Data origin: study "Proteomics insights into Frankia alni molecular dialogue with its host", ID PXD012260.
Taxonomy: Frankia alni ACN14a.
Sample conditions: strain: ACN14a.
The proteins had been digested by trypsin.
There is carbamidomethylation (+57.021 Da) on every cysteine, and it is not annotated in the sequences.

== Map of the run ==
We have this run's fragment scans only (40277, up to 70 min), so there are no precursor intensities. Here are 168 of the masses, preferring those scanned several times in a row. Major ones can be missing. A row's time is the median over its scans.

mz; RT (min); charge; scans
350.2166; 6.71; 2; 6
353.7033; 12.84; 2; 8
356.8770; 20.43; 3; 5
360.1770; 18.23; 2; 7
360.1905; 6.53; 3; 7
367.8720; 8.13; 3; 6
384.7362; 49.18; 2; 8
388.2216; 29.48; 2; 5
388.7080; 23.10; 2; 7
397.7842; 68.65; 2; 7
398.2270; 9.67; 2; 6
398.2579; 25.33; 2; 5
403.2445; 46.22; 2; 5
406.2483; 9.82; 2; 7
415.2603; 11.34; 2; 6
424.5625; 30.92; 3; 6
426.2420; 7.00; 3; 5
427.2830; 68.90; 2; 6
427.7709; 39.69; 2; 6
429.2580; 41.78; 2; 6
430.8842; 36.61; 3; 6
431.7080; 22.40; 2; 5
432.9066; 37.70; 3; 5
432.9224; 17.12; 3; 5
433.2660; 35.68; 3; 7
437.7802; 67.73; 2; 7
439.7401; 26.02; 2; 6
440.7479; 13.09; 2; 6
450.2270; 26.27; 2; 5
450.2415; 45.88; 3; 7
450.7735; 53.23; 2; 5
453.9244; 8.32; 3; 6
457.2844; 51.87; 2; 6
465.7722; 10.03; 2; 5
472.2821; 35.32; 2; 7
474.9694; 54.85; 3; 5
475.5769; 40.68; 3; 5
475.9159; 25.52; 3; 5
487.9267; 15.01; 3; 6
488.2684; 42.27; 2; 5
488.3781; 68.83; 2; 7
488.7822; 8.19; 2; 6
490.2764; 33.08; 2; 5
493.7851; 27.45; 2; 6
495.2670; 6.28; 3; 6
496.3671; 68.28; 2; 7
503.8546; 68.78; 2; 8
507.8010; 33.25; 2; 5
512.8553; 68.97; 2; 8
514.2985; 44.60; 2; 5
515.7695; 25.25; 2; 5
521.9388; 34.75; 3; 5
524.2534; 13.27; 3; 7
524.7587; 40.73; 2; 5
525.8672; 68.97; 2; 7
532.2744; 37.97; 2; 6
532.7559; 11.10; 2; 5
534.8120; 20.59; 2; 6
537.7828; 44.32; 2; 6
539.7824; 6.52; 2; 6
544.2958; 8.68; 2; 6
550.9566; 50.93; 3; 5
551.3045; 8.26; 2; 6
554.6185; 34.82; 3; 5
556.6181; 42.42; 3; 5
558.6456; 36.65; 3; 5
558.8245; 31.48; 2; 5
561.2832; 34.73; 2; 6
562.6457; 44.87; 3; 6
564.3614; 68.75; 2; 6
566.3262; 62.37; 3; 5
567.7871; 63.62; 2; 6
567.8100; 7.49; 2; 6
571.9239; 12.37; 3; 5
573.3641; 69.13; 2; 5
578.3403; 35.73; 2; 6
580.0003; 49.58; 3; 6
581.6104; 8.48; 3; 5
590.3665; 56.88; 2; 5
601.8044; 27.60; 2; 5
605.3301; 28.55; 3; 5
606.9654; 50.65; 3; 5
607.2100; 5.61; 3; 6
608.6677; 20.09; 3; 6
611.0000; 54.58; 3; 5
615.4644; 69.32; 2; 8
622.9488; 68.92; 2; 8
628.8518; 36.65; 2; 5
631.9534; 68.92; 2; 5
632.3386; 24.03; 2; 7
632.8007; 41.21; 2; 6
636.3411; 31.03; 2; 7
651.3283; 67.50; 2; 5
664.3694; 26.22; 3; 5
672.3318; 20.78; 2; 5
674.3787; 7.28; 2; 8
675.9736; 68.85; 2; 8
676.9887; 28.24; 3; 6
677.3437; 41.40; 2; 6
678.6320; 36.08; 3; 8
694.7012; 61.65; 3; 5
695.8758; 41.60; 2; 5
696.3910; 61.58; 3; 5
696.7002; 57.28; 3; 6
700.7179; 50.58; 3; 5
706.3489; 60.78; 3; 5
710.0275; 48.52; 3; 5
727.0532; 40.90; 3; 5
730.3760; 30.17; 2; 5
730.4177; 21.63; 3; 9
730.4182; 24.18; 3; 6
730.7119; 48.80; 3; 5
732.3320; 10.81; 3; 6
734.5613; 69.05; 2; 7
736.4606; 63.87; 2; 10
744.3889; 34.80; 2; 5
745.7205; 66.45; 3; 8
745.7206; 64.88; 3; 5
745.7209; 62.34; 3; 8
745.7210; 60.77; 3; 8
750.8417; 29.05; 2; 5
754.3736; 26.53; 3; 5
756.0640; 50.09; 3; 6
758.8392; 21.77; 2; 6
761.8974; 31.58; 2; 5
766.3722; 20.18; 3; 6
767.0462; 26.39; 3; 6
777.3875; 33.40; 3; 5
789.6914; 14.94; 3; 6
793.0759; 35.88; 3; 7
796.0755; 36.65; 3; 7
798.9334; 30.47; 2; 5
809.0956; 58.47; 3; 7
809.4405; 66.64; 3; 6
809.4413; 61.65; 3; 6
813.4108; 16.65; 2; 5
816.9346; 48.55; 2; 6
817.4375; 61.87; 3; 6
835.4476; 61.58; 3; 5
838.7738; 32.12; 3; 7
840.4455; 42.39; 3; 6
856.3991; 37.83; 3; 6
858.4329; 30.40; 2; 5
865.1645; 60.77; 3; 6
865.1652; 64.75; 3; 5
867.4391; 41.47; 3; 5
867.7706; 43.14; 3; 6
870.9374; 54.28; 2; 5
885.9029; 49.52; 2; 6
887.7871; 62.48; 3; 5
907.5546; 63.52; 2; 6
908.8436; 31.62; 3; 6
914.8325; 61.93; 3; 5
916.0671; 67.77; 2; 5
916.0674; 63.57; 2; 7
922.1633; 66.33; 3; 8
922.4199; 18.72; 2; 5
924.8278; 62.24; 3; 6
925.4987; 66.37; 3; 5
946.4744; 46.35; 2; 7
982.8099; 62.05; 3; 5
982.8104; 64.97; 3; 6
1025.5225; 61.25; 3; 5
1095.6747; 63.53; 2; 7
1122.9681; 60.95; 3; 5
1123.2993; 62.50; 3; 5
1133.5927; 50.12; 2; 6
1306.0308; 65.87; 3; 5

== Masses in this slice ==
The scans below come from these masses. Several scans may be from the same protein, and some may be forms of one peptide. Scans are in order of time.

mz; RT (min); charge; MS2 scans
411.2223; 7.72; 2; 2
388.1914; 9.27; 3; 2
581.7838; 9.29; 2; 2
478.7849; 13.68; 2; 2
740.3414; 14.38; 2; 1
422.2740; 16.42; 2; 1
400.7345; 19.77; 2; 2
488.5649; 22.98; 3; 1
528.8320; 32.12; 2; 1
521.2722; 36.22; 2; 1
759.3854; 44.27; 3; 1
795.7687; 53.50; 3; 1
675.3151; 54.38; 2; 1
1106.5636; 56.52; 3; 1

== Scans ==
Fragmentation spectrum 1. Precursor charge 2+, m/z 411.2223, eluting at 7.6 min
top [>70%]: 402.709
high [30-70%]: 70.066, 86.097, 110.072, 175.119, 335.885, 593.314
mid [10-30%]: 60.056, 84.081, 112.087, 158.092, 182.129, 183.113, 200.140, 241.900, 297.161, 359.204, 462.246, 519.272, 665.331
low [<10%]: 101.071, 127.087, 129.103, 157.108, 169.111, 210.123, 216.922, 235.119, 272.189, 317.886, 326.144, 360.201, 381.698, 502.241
Suggested sequence: RGTFGQR (secure, 98%)
Protein: 2-oxoglutarate dehydrogenase, E1 component (SucA) (sucA, Q0RD67)
Peak assignments:
y1	175.12
y3	360.20
y6	665.33
b4	462.25
b5	519.27
y1-H2O	157.11
y1-NH3	158.09
b3-H2O	297.16
b5-NH3	502.24
precursor-NH3²⁺	402.71
imm Q	101.07
imm R-NH3	112.09

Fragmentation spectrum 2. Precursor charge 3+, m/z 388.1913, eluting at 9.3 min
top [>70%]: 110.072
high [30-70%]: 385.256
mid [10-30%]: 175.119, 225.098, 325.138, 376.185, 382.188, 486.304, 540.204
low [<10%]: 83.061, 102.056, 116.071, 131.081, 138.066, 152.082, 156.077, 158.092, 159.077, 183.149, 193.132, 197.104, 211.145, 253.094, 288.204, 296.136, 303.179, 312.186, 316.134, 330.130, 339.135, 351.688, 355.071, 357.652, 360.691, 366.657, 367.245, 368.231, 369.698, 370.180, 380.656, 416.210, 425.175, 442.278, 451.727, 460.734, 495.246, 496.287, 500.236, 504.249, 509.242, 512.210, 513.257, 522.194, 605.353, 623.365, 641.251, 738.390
Suggested sequence: HSAEDHTPLR (secure, 99%)
Protein: 2-oxoglutarate dehydrogenase, E1 component (SucA) (sucA, Q0RD67)
Peak assignments:
y1	175.12
y2	288.20
y3	385.26
y3²⁺	193.13
y4	486.30
y5	623.37
y5²⁺	312.19
y6	738.39
y6²⁺	369.70
y9²⁺	513.26
b2	225.10
b3	296.14
b4	425.18
b5	540.20
b6²⁺	339.14
y1-NH3	158.09
y3-H2O	367.25
y3-NH3	368.23
y5-H2O	605.35
y5-H2O²⁺	303.18
y6-H2O²⁺	360.69
y8-H2O²⁺	460.73
y9-H2O²⁺	504.25
b5-H2O	522.19
b6-H2O²⁺	330.13
b7-H2O²⁺	380.66
a2	197.10
a5	512.21
precursor-H2O³⁺	382.19
internal-SA-CO	131.08
internal-SA	159.08
internal-PL-CO	183.15
internal-PL	211.15
internal-DH	253.09
imm E	102.06
imm H	110.07

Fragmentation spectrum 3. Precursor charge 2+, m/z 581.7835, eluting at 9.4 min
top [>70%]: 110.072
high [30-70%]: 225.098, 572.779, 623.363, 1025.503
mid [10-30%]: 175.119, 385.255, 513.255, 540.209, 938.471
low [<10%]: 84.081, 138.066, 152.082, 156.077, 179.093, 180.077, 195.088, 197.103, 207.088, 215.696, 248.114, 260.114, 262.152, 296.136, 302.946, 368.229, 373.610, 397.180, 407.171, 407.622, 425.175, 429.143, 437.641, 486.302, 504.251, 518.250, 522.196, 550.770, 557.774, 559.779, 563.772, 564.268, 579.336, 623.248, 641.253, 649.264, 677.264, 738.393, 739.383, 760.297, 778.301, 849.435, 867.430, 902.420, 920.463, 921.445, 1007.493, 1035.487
Same neutral mass as scan 2, at another charge and at about the same time. The peaks in common include that scan's b4, b5, y1, y3, y4, y5, y6 and y9²⁺.
Suggested sequence: HSAEDHTPLR (secure, 99%)
Protein: 2-oxoglutarate dehydrogenase, E1 component (SucA) (sucA, Q0RD67)
Peak assignments:
y1	175.12
y3	385.26
y4	486.30
y5	623.36
y6	738.39
y7	867.43
y8	938.47
y9	1025.50
y9²⁺	513.26
b2	225.10
b3	296.14
b4	425.18
b5	540.21
b6	677.26
y3-NH3	368.23
y8-H2O	920.46
y8-NH3	921.45
y9-H2O	1007.49
y9-H2O²⁺	504.25
b2-H2O	207.09
b4-H2O	407.17
b5-H2O	522.20
b7-H2O	760.30
a2	197.10
a4	397.18
precursor-H2O²⁺	572.78
imm H	110.07

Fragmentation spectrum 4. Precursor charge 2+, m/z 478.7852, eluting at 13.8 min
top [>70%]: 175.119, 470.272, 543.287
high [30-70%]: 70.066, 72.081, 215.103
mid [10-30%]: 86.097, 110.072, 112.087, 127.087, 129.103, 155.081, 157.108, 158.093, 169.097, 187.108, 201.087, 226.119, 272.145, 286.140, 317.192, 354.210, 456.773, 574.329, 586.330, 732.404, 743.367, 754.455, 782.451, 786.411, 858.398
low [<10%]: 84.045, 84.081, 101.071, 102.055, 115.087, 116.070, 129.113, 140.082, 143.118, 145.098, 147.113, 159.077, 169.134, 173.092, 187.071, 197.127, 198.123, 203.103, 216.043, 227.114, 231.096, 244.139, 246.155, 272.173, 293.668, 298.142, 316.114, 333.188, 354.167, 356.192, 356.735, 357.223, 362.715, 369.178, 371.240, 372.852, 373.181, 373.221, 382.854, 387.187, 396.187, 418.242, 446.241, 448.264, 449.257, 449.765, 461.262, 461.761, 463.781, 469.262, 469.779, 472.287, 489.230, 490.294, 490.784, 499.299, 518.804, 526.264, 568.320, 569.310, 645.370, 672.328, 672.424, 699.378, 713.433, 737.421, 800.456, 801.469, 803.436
Suggested sequence: RQTLSPVR (probable, 90%)
Protein: 2-oxoglutarate dehydrogenase, E1 component (SucA) (sucA, Q0RD67)
Peak assignments:
y1	175.12
y3	371.24
y7	800.46
b4	499.30
b5	586.33
b5²⁺	293.67
b7	782.45
y1-H2O	157.11
y1-NH3	158.09
y3-NH3	354.21
b5-H2O	568.32
b5-NH3	569.31
b6-H2O²⁺	333.19
a1	129.11
a7	754.46
precursor-H2O²⁺	469.78
precursor-NH3²⁺	470.27
imm P	70.07
imm V	72.08
imm Q-NH3	84.05
imm L/I	86.10
imm Q	101.07
imm R-NH3	112.09
Likely also present: VDAEPEAAR [z=2] - b2 215.10, y2 246.16, b3 286.14, y3 317.19, y5 543.29, y6 672.33, y7 743.37, y8 858.40

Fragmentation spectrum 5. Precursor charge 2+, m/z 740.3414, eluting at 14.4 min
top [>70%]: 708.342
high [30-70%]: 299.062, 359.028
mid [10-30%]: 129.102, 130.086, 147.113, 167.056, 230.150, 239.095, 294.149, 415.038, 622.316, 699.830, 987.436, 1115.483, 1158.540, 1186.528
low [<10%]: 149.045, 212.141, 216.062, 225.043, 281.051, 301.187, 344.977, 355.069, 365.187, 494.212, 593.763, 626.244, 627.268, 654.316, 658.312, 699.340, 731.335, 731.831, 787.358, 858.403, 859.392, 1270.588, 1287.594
Suggested sequence: GDITRDEAEQAM[Oxidation]K (secure, 99%)
Protein: 2-oxoglutarate dehydrogenase, E1 component (SucA) (sucA, Q0RD67)
Peak assignments:
y1	147.11
y2	294.15
y3	365.19
y11²⁺	654.32
b6	658.31
b7	787.36
b8	858.40
b9	987.44
b10	1115.48
b11	1186.53
b11²⁺	593.76
y1-H2O	129.10
y1-NH3	130.09
y2-CH4SO	230.15
y3-CH4SO	301.19
y11-CH4SO²⁺	622.32
a11	1158.54
precursor-CH4SO²⁺	708.34
precursor-H2O²⁺	731.34
precursor-NH3²⁺	731.83

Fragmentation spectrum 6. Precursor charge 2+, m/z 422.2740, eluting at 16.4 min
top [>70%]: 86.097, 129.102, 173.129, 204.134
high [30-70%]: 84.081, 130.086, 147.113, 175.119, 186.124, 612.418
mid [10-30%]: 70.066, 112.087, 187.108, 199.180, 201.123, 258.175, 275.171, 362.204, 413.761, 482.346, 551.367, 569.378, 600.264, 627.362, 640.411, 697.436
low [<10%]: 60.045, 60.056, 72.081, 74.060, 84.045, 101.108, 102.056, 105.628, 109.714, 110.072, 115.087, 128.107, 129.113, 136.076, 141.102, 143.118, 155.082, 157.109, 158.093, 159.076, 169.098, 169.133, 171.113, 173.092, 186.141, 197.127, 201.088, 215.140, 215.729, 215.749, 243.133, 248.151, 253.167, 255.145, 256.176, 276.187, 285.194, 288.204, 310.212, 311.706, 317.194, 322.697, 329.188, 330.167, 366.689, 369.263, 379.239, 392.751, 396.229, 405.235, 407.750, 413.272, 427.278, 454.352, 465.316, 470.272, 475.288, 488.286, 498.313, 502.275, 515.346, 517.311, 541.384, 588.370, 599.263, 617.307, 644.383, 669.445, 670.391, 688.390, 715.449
Suggested sequence: RVLLSAGK (secure, 99%)
Protein: 2-oxoglutarate dehydrogenase, E1 component (SucA) (sucA, Q0RD67)
Peak assignments:
y1	147.11
y2	204.13
y3	275.17
y4	362.20
y5	475.29
y6	588.37
b2	256.18
b3	369.26
b4	482.35
b5	569.38
b5²⁺	285.19
b6	640.41
b7	697.44
y1-H2O	129.10
y1-NH3	130.09
y2-H2O	186.12
y2-NH3	187.11
y4-NH3²⁺	173.09
b4-NH3	465.32
b5-H2O	551.37
b5-H2O²⁺	276.19
b6-H2O²⁺	311.71
a1	129.11
a4	454.35
a5	541.38
a6	612.42
a7	669.45
precursor-H2O²⁺	413.27
precursor-NH3²⁺	413.76
internal-SA	159.08
internal-LS-CO	173.13
internal-LS	201.12
imm S	60.05
imm V	72.08
imm K-NH3	84.08
imm L/I	86.10
imm K	101.11
imm R-NH3	112.09

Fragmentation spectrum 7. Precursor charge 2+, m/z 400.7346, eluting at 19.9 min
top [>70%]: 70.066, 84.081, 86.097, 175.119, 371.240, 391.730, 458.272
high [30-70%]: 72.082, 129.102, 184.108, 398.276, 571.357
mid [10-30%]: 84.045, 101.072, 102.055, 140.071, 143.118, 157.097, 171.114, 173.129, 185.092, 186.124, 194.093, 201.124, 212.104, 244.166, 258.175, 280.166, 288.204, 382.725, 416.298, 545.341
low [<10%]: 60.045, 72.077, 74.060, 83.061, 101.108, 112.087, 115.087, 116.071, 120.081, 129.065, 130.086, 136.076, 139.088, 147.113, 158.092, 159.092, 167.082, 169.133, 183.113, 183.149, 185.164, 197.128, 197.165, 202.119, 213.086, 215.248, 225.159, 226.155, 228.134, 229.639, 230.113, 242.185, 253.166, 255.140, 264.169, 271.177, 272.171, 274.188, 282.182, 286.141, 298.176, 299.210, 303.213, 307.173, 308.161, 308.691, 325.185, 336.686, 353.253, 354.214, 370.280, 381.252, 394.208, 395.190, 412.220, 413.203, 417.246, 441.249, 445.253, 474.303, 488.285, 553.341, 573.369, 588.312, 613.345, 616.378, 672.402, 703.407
Suggested sequence: QTLSPVR (secure, 99%)
Protein: 2-oxoglutarate dehydrogenase, E1 component (SucA) (sucA, Q0RD67)
Peak assignments:
y1	175.12
y2	274.19
y3	371.24
y4	458.27
y4²⁺	229.64
y5	571.36
y6	672.40
b2	230.11
y1-NH3	158.09
y3-NH3	354.21
y4-NH3	441.25
y5-H2O	553.34
b2-H2O	212.10
b2-NH3	213.09
b3-H2O	325.19
b4-H2O	412.22
b4-NH3	413.20
a1	101.07
a2	202.12
precursor-H2O²⁺	391.73
internal-SP-CO	157.10
internal-SP-H2O	167.08
internal-PV-CO	169.13
internal-LS-CO	173.13
internal-LS-H2O	183.11
internal-SP	185.09
internal-PV	197.13
internal-LS	201.12
internal-LSP-H2O	280.17
internal-LSP	298.18
imm S	60.05
imm P	70.07
imm V	72.08
imm T	74.06
imm Q-NH3	84.05
imm L/I	86.10
imm R-NH3	112.09
Likely also present: KLGVPSAEIRK [z=3] - y1 147.11, b2 242.19, b3 299.21, y2 303.21, b4 398.28, y3 416.30, y4 545.34, y5 616.38, y6 703.41

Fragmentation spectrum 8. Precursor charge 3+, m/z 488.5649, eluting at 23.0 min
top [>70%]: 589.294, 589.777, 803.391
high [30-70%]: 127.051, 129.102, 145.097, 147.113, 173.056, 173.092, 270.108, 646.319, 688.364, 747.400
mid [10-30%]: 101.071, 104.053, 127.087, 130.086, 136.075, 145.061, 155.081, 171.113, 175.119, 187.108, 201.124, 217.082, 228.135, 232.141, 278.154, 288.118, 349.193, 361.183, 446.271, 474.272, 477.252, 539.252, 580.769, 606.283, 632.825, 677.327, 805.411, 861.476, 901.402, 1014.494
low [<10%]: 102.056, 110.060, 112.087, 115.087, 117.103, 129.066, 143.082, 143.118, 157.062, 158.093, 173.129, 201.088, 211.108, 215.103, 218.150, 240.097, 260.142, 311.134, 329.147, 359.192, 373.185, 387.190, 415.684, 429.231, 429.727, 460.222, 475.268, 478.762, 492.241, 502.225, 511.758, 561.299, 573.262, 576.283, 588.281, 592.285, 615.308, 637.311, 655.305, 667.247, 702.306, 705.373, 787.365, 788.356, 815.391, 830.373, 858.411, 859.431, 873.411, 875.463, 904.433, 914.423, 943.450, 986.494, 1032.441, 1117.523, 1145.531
Compared with scan 5, this peptide measures about 16.00 Da lighter. The peaks in common include scan 5's b7, b8 and y1. Moved by the same mass, divided by the ion's charge: scan 5's y2 to 278.15, y3 to 349.19, y11²⁺ to 646.32.
Suggested sequence: GDITRDEAEQAMK (secure, 99%)
Protein: 2-oxoglutarate dehydrogenase, E1 component (SucA) (sucA, Q0RD67)
Peak assignments:
y1	147.11
y2	278.15
y3	349.19
y4	477.25
y5	606.28
y6	677.33
y9²⁺	539.25
y10²⁺	589.78
y11²⁺	646.32
b2	173.06
b4	387.19
b7	787.37
b8	858.41
y1-H2O	129.10
y1-NH3	130.09
y2-H2O	260.14
y4-NH3	460.22
y5-H2O	588.28
y7-H2O	788.36
y10-H2O²⁺	580.77
y11-H2O²⁺	637.31
a2	145.06
a4	359.19
internal-AEQ-H2O	311.13
internal-AEQ	329.15
internal-TRD	373.19
internal-TRDE	502.23
imm Q	101.07
imm E	102.06
imm M	104.05
imm R-NH3	112.09
Likely also present: VQSVDGITR [z=2] - y1 175.12, b2 228.14, y4 446.27, y5 561.30, y7 747.40, y8 875.46

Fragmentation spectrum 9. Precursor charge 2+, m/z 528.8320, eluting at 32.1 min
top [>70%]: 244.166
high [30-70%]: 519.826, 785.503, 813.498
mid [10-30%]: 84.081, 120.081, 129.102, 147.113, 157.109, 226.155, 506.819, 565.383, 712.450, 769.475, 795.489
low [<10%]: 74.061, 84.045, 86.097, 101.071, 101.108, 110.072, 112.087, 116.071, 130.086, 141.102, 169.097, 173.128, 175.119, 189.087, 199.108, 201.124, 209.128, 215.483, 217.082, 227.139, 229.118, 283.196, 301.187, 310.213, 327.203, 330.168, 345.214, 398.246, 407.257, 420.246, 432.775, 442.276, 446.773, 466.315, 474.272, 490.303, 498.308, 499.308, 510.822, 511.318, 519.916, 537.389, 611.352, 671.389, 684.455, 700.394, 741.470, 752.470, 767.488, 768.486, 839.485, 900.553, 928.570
Suggested sequence: RPLVVFTPK (secure, 99%)
Protein: 2-oxoglutarate dehydrogenase, E1 component (SucA) (sucA, Q0RD67)
Peak assignments:
y1	147.11
y2	244.17
y3	345.21
y8	900.55
b4	466.32
b5	565.38
b5²⁺	283.20
b6	712.45
b7	813.50
b7²⁺	407.26
y1-H2O	129.10
y1-NH3	130.09
y2-H2O	226.16
y2-NH3	227.14
y3-H2O	327.20
y4-H2O	474.27
b7-H2O	795.49
b7-H2O²⁺	398.25
b8-H2O²⁺	446.77
a5	537.39
a6	684.46
a7	785.50
precursor-H2O²⁺	519.83
internal-TP	199.11
internal-PLV	310.21
imm T	74.06
imm K-NH3	84.08
imm L/I	86.10
imm K	101.11
imm R-NH3	112.09
imm F	120.08

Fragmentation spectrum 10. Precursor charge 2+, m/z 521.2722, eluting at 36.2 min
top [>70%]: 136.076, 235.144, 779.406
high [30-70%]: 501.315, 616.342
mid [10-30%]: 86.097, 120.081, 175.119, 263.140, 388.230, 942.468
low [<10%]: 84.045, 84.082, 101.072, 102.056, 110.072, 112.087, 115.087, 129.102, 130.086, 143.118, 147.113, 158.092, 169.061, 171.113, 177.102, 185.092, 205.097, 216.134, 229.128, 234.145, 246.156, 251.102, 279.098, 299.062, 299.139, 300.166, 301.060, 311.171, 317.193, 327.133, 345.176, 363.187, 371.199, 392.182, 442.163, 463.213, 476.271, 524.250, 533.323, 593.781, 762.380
Suggested sequence: VYYDLAAAR (secure, 99%)
Protein: 2-oxoglutarate dehydrogenase, E1 component (SucA) (sucA, Q0RD67)
Peak assignments:
y1	175.12
y2	246.16
y3	317.19
y4	388.23
y5	501.32
y6	616.34
y7	779.41
y8	942.47
b2	263.14
y1-NH3	158.09
y2-NH3	229.13
y3-NH3	300.17
y7-NH3	762.38
a2	235.14
internal-YD-CO	251.10
internal-YD	279.10
internal-YY-CO	299.14
internal-YY	327.13
internal-YDL	392.18
internal-YYD	442.16
imm L/I	86.10
imm R-NH3	112.09
imm Y	136.08

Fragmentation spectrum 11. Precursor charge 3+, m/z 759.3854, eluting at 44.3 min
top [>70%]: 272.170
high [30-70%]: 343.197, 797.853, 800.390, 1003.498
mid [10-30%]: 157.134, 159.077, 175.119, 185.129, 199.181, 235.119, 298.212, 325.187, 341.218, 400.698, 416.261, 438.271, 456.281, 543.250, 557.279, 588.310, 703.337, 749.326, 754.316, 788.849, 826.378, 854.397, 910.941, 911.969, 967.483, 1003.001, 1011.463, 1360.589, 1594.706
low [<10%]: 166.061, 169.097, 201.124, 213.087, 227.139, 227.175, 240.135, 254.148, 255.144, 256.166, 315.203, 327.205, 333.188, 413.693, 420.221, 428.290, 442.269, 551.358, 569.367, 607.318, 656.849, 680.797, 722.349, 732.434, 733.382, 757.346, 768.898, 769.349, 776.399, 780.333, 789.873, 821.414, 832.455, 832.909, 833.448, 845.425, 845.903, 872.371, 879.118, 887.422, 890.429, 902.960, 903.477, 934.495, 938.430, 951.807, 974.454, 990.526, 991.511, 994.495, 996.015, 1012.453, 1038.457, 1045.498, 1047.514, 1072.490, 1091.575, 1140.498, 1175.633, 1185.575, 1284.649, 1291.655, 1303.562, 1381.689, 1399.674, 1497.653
Suggested sequence: SALALLLPHGYEGQGPDHSSAR (secure, 99%)
Protein: 2-oxoglutarate dehydrogenase, E1 component (SucA) (sucA, Q0RD67)
Peak assignments:
y1	175.12
y3	333.19
y4	420.22
y5	557.28
y7	769.35
y8	826.38
y8²⁺	413.69
y10	1011.46
y11	1140.50
y12	1303.56
y13	1360.59
y13²⁺	680.80
y14	1497.65
y14²⁺	749.33
y15	1594.71
y15²⁺	797.85
y16²⁺	854.40
y17²⁺	910.94
y18²⁺	967.48
y19²⁺	1003.00
b2	159.08
b4	343.20
b5	456.28
b6	569.37
y15-H2O²⁺	788.85
y19-NH3²⁺	994.50
b3-H2O	254.15
b4-H2O	325.19
b5-H2O	438.27
b6-H2O	551.36
a4	315.20
a5	428.29
internal-LAL	298.21
Likely also present: AIAAVTSAVATGDLTR [z=2] - b2 185.13, b3 256.17, b4 327.21, y7 733.38, y8 832.46, y10 990.53, y11 1091.58

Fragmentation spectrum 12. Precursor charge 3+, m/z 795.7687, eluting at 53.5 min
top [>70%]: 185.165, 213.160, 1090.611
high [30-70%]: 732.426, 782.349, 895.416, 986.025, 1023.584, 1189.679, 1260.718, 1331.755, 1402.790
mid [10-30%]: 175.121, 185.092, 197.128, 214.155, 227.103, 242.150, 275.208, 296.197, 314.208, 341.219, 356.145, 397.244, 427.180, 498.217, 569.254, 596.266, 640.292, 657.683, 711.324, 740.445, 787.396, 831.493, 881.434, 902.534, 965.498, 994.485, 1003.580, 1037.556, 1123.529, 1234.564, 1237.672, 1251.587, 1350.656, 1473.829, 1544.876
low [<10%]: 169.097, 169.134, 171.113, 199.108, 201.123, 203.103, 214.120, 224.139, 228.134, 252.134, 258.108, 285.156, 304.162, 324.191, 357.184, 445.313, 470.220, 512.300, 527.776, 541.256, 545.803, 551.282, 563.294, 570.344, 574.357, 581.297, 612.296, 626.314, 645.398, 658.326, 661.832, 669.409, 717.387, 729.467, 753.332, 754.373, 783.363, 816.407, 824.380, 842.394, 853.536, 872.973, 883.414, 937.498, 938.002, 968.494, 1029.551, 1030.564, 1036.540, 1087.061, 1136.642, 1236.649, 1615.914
Suggested sequence: IVTTPEEAAAAAAVSTAVSAEAVKK (secure, 99%)
Protein: 2-oxoglutarate dehydrogenase, E1 component (SucA) (sucA, Q0RD67)
Peak assignments:
y2	275.21
y4	445.31
y5	574.36
y6	645.40
y7	732.43
y8	831.49
y9	902.53
y10	1003.58
y11	1090.61
y12	1189.68
y13	1260.72
y14	1331.76
y15	1402.79
y16	1473.83
y17	1544.88
y18	1615.91
y19²⁺	872.97
y20²⁺	937.50
y21²⁺	986.03
y22²⁺	1036.54
b2	213.16
b3	314.21
b3-H2O	296.20
b4-H2O	397.24
b10-H2O	965.50
a2	185.17
internal-AV	171.11
internal-TT-H2O	185.09
internal-TP	199.11
internal-VT	201.12
internal-TT	203.10
internal-AAA	214.12
internal-PE	227.10
internal-AAV	242.15
internal-AAAA	285.16
internal-PEE	356.15
internal-PEEA	427.18
internal-PEEAA	498.22
internal-PEEAAA	569.25
y20²⁺ 13C	938.00

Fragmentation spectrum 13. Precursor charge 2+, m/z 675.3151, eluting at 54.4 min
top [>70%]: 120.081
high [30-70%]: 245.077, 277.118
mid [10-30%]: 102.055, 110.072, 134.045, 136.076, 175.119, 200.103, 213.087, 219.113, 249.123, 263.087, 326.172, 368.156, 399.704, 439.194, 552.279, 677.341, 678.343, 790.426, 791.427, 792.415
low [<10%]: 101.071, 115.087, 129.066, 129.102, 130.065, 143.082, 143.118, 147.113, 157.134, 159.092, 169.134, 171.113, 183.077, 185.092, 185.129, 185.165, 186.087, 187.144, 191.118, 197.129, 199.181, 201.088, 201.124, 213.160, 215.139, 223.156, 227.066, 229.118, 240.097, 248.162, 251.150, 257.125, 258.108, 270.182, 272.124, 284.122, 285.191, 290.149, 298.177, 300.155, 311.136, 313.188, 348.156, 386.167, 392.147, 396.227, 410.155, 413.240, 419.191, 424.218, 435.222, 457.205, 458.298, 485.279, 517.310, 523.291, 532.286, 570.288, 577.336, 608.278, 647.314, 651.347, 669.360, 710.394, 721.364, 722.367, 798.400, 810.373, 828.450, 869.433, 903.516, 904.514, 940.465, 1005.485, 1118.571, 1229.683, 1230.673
Suggested sequence: EQQALVEAAFED (secure, 99%)
Protein: 2-oxoglutarate dehydrogenase, E1 component (SucA) (sucA, Q0RD67)
Peak assignments:
y1	134.05
y2	263.09
y3	410.16
b2	258.11
b3	386.17
b4	457.21
b5	570.29
b6	669.36
b7	798.40
b8	869.43
b9	940.47
y2-H2O	245.08
y3-H2O	392.15
b2-H2O	240.10
b3-H2O	368.16
b4-H2O	439.19
b5-H2O	552.28
b6-H2O	651.35
a1	102.06
internal-EAA	272.12
internal-AAF	290.15
internal-VEA	300.16
internal-QAL	313.19
internal-AFE	348.16
internal-ALVE	413.24
internal-EAAF	419.19
imm Q	101.07
imm F	120.08
Likely also present: HLADNGLAPDLILCSAALR [z=3] - y1 175.12, b2 251.15, y5 517.31, b6 608.28, y6 677.34, b7 721.36, y7 790.43

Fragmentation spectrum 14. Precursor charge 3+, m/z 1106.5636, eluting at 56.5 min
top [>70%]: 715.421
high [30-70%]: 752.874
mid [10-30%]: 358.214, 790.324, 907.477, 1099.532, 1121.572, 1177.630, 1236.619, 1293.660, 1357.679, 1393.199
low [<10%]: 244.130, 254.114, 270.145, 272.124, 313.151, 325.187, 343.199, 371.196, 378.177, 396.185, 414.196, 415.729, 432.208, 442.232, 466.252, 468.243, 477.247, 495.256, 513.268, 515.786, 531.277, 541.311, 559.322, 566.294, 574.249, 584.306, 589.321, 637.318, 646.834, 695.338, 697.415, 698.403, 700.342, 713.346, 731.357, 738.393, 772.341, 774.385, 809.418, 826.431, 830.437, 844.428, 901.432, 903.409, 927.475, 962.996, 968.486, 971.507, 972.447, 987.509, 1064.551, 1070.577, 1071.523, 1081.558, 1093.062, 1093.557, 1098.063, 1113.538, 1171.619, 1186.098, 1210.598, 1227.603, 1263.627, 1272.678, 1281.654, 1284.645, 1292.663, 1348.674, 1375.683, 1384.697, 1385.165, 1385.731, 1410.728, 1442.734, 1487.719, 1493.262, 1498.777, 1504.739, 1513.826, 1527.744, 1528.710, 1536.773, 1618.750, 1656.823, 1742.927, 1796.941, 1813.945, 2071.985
Suggested sequence: AATSTVAELTEGGWQPVIPDDFVTDPSTVRR via the M+2 peak (secure, 99%)
Protein: 2-oxoglutarate dehydrogenase, E1 component (SucA) (sucA, Q0RD67)
Peak assignments:
y6	715.42
y6²⁺	358.21
y7	830.44
y7²⁺	415.73
y8²⁺	466.25
y9²⁺	515.79
y10	1177.63
y10²⁺	589.32
y11	1292.66
y11²⁺	646.83
y13	1504.74
y13²⁺	752.87
y14²⁺	809.42
y16	1813.95
y16²⁺	907.48
y17²⁺	971.51
y18²⁺	1064.55
y19²⁺	1093.06
y20²⁺	1121.57
y21²⁺	1186.10
y22²⁺	1236.62
y24²⁺	1357.68
y25²⁺	1393.20
y26²⁺	1442.73
y27²⁺	1493.26
y28²⁺	1536.77
b3	244.13
b5	432.21
b6	531.28
b8	731.36
y6-H2O	697.42
y6-NH3	698.40
y12-H2O²⁺	695.34
y13-NH3	1487.72
y16-NH3	1796.94
y17-NH3²⁺	963.00
y22-H2O²⁺	1227.60
y23-NH3²⁺	1284.65
y24-H2O²⁺	1348.67
y25-NH3²⁺	1384.70
b4-H2O	313.15
b5-H2O	414.20
b6-H2O	513.27
b7-H2O	584.31
b8-H2O	713.35
b9-H2O	826.43
b10-H2O	927.48
b12-H2O	1113.54
internal-QPV	325.19
internal-PSTVR	541.31
internal-PDDFV	574.25
internal-PVIPDD	637.32
y19²⁺ 13C	1093.56
y11 13C	1293.66

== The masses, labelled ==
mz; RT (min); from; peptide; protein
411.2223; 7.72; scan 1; RGTFGQR; sucA
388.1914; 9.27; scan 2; HSAEDHTPLR; sucA
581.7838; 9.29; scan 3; HSAEDHTPLR; sucA
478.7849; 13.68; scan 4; RQTLSPVR; sucA
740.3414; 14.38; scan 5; GDITRDEAEQAM[Oxidation]K; sucA
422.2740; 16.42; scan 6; RVLLSAGK; sucA
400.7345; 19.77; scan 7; QTLSPVR; sucA
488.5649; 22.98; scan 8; GDITRDEAEQAMK; sucA
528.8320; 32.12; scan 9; RPLVVFTPK; sucA
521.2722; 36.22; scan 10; VYYDLAAAR; sucA
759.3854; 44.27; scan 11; SALALLLPHGYEGQGPDHSSAR; sucA
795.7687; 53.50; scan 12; IVTTPEEAAAAAAVSTAVSAEAVKK; sucA
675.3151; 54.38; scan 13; EQQALVEAAFED; sucA
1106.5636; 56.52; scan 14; AATSTVAELTEGGWQPVIPDDFVTDPSTVRR via the M+2 peak; sucA

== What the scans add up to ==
- Scans 1, 2, 3, 4, 5, 6, 7, 8, 9, 10, 11, 12, 13 and 14: 12 peptides of 2-oxoglutarate dehydrogenase, E1 component (SucA) (sucA, Q0RD67). These scans cover residues 840-852, 879-903, 966-972, 980-989, 1067-1088, 1118-1134, 1141-1187 and 1277-1288 of its 1288 residues.